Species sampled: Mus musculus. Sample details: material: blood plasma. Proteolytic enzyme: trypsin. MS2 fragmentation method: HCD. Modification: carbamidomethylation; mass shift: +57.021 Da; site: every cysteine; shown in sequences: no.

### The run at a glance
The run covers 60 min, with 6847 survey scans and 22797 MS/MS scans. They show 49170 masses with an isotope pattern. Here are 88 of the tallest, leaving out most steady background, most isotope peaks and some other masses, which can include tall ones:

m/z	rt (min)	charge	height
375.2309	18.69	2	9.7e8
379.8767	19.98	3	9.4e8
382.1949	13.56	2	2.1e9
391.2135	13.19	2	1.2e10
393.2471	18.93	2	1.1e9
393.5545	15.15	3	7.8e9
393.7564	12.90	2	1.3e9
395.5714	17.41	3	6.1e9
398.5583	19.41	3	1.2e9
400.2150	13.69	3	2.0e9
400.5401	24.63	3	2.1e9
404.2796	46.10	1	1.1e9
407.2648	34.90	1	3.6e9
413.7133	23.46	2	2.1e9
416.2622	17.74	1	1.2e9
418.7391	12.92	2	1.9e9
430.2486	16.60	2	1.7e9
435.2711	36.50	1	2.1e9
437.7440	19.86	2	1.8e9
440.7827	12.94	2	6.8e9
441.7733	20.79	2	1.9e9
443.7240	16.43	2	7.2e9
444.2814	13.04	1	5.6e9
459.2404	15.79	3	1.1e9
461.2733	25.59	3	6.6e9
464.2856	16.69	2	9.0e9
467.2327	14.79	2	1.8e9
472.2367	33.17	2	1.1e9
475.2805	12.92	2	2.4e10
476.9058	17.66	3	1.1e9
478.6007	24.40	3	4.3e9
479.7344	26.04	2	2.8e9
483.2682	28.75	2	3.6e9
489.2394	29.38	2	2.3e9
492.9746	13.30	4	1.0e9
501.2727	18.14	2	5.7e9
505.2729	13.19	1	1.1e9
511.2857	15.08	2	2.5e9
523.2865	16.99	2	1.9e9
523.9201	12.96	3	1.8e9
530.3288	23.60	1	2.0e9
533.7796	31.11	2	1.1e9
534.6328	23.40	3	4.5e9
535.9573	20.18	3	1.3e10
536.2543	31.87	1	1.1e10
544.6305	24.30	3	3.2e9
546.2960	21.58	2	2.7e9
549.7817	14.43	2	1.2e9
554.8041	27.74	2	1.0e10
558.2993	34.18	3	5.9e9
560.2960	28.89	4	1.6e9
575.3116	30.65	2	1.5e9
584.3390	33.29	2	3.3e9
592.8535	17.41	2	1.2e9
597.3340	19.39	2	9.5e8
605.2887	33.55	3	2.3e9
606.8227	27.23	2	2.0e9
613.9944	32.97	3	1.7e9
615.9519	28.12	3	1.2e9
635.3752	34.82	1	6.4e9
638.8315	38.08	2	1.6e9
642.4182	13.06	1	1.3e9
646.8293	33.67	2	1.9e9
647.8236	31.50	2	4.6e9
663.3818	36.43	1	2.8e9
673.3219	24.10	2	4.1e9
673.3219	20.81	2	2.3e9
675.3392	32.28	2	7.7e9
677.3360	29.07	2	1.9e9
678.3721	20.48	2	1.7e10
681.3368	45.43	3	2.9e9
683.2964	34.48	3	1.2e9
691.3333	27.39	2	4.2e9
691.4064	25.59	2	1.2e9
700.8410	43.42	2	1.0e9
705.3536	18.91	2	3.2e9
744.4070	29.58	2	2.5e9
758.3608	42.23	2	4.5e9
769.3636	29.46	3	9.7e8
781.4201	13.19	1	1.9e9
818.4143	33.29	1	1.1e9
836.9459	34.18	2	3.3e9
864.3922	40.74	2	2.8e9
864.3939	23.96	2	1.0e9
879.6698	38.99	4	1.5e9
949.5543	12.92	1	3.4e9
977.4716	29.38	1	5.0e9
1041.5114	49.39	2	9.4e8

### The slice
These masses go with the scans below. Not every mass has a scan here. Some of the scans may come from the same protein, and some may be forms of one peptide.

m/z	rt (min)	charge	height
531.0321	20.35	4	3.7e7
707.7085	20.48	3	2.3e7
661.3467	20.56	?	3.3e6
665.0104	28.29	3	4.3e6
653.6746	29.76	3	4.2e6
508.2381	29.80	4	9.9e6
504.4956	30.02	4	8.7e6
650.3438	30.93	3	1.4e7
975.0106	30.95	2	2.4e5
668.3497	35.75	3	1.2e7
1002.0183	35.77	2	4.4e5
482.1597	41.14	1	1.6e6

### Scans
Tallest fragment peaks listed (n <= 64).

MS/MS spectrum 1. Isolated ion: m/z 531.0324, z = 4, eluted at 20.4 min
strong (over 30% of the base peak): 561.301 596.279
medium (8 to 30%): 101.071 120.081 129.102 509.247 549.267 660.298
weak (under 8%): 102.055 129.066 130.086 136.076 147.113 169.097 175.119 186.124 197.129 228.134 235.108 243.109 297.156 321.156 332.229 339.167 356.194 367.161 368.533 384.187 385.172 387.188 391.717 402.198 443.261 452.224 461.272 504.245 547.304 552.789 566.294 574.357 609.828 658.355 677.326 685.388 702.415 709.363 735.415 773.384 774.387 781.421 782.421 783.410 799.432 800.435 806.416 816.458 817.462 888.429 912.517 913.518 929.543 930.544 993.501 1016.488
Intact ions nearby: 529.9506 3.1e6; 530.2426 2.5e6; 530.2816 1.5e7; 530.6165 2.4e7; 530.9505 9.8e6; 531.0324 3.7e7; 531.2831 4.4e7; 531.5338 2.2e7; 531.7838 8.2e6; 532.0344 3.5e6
Leading candidate: KEEPPSLRP[Oxidation]APPPISGGGYR
Probability: 35%
Alternatives: KEEP[Oxidation]PSLRPAPPPISGGGYR (prob. 20%); KEEPP[Oxidation]SLRPAPPPISGGGYR (prob. 20%)
Labelled peaks for the leading candidate:
- 102.06: Imm-E
- 136.08: Imm-Y
- 169.10: internal-AP
- 175.12: y(1)
- 321.16: y(2)-17
- 387.19: b(3)
- 452.22: y(4)
- 509.25: y(5)
- 552.79: b(10)-17^2
- 561.30: b(10)^2
- 596.28: y(6)
- 609.83: b(11)^2
- 658.36: b(12)^2
- 709.36: y(7)
- 806.42: y(8)

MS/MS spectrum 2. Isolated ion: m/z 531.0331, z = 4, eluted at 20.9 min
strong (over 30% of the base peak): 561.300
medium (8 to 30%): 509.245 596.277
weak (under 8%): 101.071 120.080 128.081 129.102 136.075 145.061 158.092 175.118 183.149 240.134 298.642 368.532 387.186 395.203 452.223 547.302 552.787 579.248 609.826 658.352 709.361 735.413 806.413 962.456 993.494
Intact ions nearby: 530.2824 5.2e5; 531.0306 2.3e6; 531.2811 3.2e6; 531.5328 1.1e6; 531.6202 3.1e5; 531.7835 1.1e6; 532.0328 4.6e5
Leading candidate: KEEPPSLRP[Oxidation]APPPISGGGYR
Probability: 25%
Alternatives: KEEP[Oxidation]PSLRPAPPPISGGGYR (prob. 25%); KEEPP[Oxidation]SLRPAPPPISGGGYR (prob. 25%)
Labelled peaks for the leading candidate:
- 136.08: Imm-Y
- 145.06: internal-SG
- 158.09: y(1)-17
- 175.12: y(1)
- 240.13: b(2)-18
- 298.64: y(6)^2
- 387.19: b(3)
- 395.20: y(3)
- 452.22: y(4)
- 509.25: y(5)
- 552.79: b(10)-17^2
- 561.30: b(10)^2
- 579.25: y(6)-17
- 596.28: y(6)
- 609.83: b(11)^2
- 658.35: b(12)^2
- 709.36: y(7)
- 806.41: y(8)

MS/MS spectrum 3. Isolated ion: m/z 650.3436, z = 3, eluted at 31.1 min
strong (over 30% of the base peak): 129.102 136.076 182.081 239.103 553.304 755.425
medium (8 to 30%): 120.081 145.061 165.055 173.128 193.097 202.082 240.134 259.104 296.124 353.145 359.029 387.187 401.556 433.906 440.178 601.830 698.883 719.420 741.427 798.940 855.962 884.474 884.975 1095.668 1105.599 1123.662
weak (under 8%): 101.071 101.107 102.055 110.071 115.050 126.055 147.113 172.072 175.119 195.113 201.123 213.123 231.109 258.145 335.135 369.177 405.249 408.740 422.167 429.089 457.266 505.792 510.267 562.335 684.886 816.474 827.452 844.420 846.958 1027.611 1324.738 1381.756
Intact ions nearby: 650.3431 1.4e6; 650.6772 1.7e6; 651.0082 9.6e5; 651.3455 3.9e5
Leading candidate: KEEPPSLRPAPPPISGGGY
Probability: 99%
Alternatives: none
Labelled peaks:
- 101.11: a(1)
- 102.06: Imm-E
- 115.05: internal-GG
- 136.08: Imm-Y
- 145.06: internal-SG
- 172.07: internal-GGG
- 173.13: internal-SL-28
- 182.08: y(1)
- 195.11: internal-PP
- 201.12: internal-SL
- 202.08: internal-SGG
- 239.10: y(2)
- 240.13: b(2)-18
- 258.15: b(2)
- 259.10: internal-SGGG
- 296.12: y(3)
- 335.14: y(4)-18
- 353.15: y(4)
- 369.18: b(3)-18
- 387.19: b(3)
- 405.25: internal-PPPI
- 422.17: y(5)-18
- 440.18: y(5)
- 553.30: b(10)^2
- 601.83: b(11)^2
- 698.88: b(13)^2
- 755.43: b(14)^2
- 798.94: b(15)^2
- 827.45: b(16)^2
- 844.42: y(9)
- 846.96: b(17)-18^2
- 855.96: b(17)^2
- 884.47: b(18)^2
- 884.98: b(18)^2 M+1
- 1105.60: b(10)

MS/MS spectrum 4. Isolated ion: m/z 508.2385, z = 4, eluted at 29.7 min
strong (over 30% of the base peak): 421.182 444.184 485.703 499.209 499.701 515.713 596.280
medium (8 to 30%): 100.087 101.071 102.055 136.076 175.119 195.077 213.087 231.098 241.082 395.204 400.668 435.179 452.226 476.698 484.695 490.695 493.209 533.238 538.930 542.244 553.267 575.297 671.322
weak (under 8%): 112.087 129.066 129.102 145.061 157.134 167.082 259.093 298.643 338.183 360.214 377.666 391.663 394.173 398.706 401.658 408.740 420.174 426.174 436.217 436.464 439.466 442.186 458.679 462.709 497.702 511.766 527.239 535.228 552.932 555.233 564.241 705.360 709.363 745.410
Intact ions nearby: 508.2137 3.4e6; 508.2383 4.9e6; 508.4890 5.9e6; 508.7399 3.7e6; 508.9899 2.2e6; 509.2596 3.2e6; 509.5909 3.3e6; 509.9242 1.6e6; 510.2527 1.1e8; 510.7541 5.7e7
Leading candidate: EEPPSLRPAPPPISGGGYR + an iron(III) ion in place of three protons (+52.911 Da) (site open)
Probability: 40%
Alternatives: none
Labelled peaks:
- 102.06: Imm-E
- 112.09: Imm-R-17
- 136.08: Imm-Y
- 175.12: y(1)
- 298.64: y(6)^2
- 338.18: y(2)
- 395.20: y(3)
- 452.23: y(4)
- 515.71: b(9)^2
- 555.23: b(10)-18^2
- 564.24: b(10)^2
- 596.28: y(6)
- 709.36: y(7)

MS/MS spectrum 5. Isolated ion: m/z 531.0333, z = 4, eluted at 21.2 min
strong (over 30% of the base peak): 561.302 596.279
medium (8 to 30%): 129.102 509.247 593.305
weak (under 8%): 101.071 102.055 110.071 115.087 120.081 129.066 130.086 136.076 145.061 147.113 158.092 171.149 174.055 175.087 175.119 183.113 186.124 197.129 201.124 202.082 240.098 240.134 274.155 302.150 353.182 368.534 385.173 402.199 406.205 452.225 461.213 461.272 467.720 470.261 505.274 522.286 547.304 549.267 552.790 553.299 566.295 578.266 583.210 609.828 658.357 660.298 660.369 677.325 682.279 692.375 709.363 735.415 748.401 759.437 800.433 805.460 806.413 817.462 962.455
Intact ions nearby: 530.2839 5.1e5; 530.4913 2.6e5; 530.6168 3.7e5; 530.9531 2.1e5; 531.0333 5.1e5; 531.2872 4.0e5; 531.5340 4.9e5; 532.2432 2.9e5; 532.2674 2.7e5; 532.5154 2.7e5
Leading candidate: KEEP[Oxidation]PSLRPAPPPISGGGYR
Probability: 10%
Alternatives: KEEPP[Oxidation]SLRPAPPPISGGGYR (prob. 10%); KEEPPSLRP[Oxidation]APPPISGGGYR (prob. 10%)
Labelled peaks for the leading candidate:
- 102.06: Imm-E
- 136.08: Imm-Y
- 145.06: internal-SG
- 158.09: y(1)-17
- 175.12: y(1)
- 183.11: internal-SL-18
- 201.12: internal-SL
- 202.08: internal-SGG
- 240.13: b(2)-18
- 452.23: y(4)
- 509.25: y(5)
- 552.79: b(10)-17^2
- 561.30: b(10)^2
- 578.27: y(6)-18
- 596.28: y(6)
- 609.83: b(11)^2
- 658.36: b(12)^2
- 709.36: y(7)
- 806.41: y(8)

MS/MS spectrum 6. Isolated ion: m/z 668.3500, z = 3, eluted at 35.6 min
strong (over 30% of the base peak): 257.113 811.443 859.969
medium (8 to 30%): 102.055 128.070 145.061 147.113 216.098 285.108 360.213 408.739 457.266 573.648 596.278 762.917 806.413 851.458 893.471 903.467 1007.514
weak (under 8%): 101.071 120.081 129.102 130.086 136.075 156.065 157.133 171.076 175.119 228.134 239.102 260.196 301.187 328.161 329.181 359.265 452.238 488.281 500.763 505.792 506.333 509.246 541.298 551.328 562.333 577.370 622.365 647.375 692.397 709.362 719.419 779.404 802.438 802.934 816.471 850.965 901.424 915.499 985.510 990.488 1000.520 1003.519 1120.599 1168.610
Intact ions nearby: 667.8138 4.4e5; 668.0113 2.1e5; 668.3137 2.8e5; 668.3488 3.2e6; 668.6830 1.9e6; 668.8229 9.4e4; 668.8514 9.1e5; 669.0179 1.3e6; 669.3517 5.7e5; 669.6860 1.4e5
Leading candidate: [Delta:H(2)C(2)]-EEPPSLRPAPPPISGGGYR
Probability: 90%
Alternatives: none
Labelled peaks:
- 102.06: Imm-E
- 128.07: a(1)
- 136.08: Imm-Y
- 145.06: internal-SG
- 156.07: b(1)
- 175.12: y(1)
- 257.11: a(2)
- 285.11: b(2)
- 452.24: y(9)^2
- 500.76: y(10)^2
- 509.25: y(5)
- 541.30: y(16)^3
- 551.33: internal-PPSLR
- 573.65: y(17)^3
- 596.28: y(6)
- 622.37: internal-PSLRPA
- 709.36: y(7)
- 762.92: y(15)^2
- 802.44: y(16)-18^2
- 802.93: y(16)-17^2
- 806.41: y(8)
- 811.44: y(16)^2
- 850.97: y(17)-18^2
- 851.46: y(17)-17^2
- 859.97: y(17)^2
- 903.47: y(9)
- 985.51: b(9)-18
- 1000.52: y(10)
- 1003.52: b(9)
- 1168.61: y(12)

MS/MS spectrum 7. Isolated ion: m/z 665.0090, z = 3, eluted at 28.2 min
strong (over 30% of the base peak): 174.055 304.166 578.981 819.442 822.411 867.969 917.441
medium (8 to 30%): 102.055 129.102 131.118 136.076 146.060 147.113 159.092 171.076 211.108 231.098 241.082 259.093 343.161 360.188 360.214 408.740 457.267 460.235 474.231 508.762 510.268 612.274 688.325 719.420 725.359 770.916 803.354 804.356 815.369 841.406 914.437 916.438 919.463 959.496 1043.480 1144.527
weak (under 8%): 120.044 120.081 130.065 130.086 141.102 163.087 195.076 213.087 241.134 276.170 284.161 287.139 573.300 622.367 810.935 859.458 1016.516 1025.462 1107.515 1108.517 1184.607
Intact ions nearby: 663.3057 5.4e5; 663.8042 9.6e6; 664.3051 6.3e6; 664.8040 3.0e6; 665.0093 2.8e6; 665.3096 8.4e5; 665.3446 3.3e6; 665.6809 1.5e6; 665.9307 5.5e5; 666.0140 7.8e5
Leading candidate: none found

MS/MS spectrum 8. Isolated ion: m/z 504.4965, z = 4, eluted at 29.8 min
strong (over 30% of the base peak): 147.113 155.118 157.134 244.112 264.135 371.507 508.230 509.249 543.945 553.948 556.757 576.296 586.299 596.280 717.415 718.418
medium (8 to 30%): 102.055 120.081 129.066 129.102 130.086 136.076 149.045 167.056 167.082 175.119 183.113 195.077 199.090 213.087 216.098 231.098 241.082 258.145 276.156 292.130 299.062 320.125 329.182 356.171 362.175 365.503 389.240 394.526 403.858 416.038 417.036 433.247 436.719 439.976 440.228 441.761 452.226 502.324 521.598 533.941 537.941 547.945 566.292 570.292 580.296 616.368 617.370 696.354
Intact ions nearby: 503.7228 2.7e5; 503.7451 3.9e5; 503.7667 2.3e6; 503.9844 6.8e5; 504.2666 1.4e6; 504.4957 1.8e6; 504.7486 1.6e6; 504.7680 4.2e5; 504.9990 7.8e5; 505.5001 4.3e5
Leading candidate: unassigned

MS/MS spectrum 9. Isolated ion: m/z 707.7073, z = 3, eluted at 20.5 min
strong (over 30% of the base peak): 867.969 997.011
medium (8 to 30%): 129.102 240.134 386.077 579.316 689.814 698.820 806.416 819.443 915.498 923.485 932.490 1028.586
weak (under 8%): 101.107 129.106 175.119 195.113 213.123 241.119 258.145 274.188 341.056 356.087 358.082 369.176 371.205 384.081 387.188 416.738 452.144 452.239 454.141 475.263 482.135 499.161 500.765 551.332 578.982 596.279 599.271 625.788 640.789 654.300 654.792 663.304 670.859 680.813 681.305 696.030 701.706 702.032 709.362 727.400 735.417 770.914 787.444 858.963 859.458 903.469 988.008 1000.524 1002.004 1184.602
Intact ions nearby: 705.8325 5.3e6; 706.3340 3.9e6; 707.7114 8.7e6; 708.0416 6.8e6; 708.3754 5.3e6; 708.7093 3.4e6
Against scan 6, the neutral mass is about 118.07 Da heavier. The peaks in common include scan 6's y(1), y(6), y(7), y(8), y(9), y(9)^2, y(10) and y(10)^2.
Leading candidate: KEEPPSLRP[Oxidation]APPPISGGGYR
Probability: 75%
Alternatives: none
Labelled peaks:
- 101.11: a(1)
- 175.12: y(1)
- 195.11: internal-PP
- 240.13: b(2)-18
- 241.12: b(2)-17
- 258.15: b(2)
- 369.18: b(3)-18
- 387.19: b(3)
- 452.24: y(9)^2
- 500.77: y(10)^2
- 551.33: internal-PPSLR
- 578.98: y(17)^3
- 579.32: y(17)^3 M+1
- 596.28: y(6)
- 670.86: y(13)^2
- 701.71: prec-18^3
- 702.03: prec-17^3
- 709.36: y(7)
- 727.40: y(14)^2
- 770.91: y(15)^2
- 806.42: y(8)
- 819.44: y(16)^2
- 858.96: y(17)-18^2
- 859.46: y(17)-17^2
- 867.97: y(17)^2
- 903.47: y(9)
- 923.49: y(18)-18^2
- 932.49: y(18)^2
- 988.01: y(19)-18^2
- 997.01: y(19)^2
- 1000.52: y(10)
- 1184.60: y(12)

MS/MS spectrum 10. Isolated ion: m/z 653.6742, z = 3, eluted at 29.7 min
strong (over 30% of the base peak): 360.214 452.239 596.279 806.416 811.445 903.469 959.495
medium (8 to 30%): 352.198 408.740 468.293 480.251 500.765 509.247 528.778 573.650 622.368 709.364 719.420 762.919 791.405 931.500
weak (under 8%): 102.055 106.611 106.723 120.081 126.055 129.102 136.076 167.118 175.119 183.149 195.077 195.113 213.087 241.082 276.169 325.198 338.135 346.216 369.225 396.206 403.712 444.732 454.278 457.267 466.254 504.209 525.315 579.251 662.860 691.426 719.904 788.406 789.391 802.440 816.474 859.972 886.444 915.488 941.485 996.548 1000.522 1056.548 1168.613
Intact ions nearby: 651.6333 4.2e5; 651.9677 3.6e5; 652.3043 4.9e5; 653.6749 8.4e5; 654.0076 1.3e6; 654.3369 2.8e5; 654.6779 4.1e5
Compared with scan 6, this peptide measures about 44.03 Da lighter. Recurring here: that scan's y(9)^2, y(10), y(10)^2, y(12), y(15)^2, y(16)^2, y(17)^2 and y(17)^3. Moved by the same mass: scan 6's b(2) to 241.08, b(9) to 959.50.
Leading candidate: EE[Dehydrated]PPSLRPAPPPISGGGYR
Probability: 75%
Alternatives: E[Dehydrated]EPPSLRPAPPPISGGGYR (prob. 10%)
Labelled peaks for the leading candidate:
- 102.06: a(1)
- 136.08: Imm-Y
- 167.12: internal-PP-28
- 175.12: y(1)
- 195.11: internal-PP
- 213.09: a(2)
- 241.08: b(2)
- 325.20: internal-RPA
- 338.14: b(3)
- 396.21: b(7)^2
- 403.71: y(8)^2
- 444.73: b(8)^2
- 452.24: y(9)^2
- 454.28: internal-PSLR
- 480.25: b(9)^2
- 500.77: y(10)^2
- 504.21: b(5)-18
- 509.25: y(5)
- 528.78: b(10)^2
- 573.65: y(17)^3
- 579.25: y(6)-17
- 596.28: y(6)
- 622.37: internal-PSLRPA
- 662.86: y(13)^2
- 709.36: y(7)
- 762.92: y(15)^2
- 788.41: y(8)-18
- 789.39: y(8)-17
- 791.41: b(7)
- 802.44: y(16)-18^2
- 806.42: y(8)
- 811.45: y(16)^2
- 859.97: y(17)^2
- 886.44: y(9)-17
- 903.47: y(9)
- 915.49: y(18)^2
- 931.50: a(9)
- 941.49: b(9)-18
- 959.50: b(9)
- 1000.52: y(10)
- 1056.55: b(10)
- 1168.61: y(12)

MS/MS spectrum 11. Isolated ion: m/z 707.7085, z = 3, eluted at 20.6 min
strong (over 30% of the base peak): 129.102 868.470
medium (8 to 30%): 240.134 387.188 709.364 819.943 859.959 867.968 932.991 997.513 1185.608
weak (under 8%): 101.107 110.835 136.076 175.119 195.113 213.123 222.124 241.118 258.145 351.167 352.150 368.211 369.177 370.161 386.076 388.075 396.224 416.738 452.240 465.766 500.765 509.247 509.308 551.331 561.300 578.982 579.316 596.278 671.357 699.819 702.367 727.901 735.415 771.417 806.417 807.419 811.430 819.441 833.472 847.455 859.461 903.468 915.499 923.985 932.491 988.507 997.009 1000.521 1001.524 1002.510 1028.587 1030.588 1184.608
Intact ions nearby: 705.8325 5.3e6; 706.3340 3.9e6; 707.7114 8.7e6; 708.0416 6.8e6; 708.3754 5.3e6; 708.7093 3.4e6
Against scan 6, this peptide measures about 118.08 Da heavier. Recurring here: that scan's y(5), y(6), y(7), y(8), y(9), y(9)^2, y(10) and y(10)^2.
Leading candidate: KEEPPSLRP[Oxidation]APPPISGGGYR
Probability: 70%
Alternatives: none
Labelled peaks:
- 101.11: a(1)
- 136.08: Imm-Y
- 175.12: y(1)
- 240.13: b(2)-18
- 241.12: b(2)-17
- 258.15: b(2)
- 369.18: b(3)-18
- 370.16: b(3)-17
- 387.19: b(3)
- 452.24: y(9)^2
- 500.77: y(10)^2
- 509.25: y(5)
- 551.33: internal-PPSLR
- 561.30: b(10)^2
- 578.98: y(17)^3
- 596.28: y(6)
- 709.36: y(7)
- 806.42: y(8)
- 819.44: y(16)^2
- 859.46: y(17)-17^2
- 867.97: y(17)^2
- 903.47: y(9)
- 932.49: y(18)^2
- 997.01: y(19)^2
- 1000.52: y(10)
- 1184.61: y(12)

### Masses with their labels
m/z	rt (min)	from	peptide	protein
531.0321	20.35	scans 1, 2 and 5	KEEPPSLRP[Oxidation]APPPISGGGYR (only a guess)	Fgb, if the peptide is right
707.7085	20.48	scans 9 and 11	KEEPPSLRP[Oxidation]APPPISGGGYR (uncertain)	Fgb, if the peptide is right
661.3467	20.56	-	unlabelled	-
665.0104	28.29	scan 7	unlabelled	-
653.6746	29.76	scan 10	EE[Dehydrated]PPSLRPAPPPISGGGYR (site uncertain)	Fgb
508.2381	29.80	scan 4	EEPPSLRPAPPPISGGGYR with an iron(III) ion in place of three protons (+52.911 Da); the site is not settled (only a guess)	Fgb, if the peptide is right
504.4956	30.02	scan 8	unlabelled	-
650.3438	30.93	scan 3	KEEPPSLRPAPPPISGGGY	Fgb
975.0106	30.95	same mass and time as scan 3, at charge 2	KEEPPSLRPAPPPISGGGY	Fgb
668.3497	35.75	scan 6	[Delta:H(2)C(2)]-EEPPSLRPAPPPISGGGYR	Fgb
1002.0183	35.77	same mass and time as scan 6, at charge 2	[Delta:H(2)C(2)]-EEPPSLRPAPPPISGGGYR	Fgb
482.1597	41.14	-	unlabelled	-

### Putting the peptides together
- Scans 3, 6 and 10: 2 peptides of Fibrinogen beta chain (Fgb, Q8K0E8). These scans cover residues 43-62 of its 481 residues. Scans 1, 2, 4, 5, 9 and 11 may belong here too.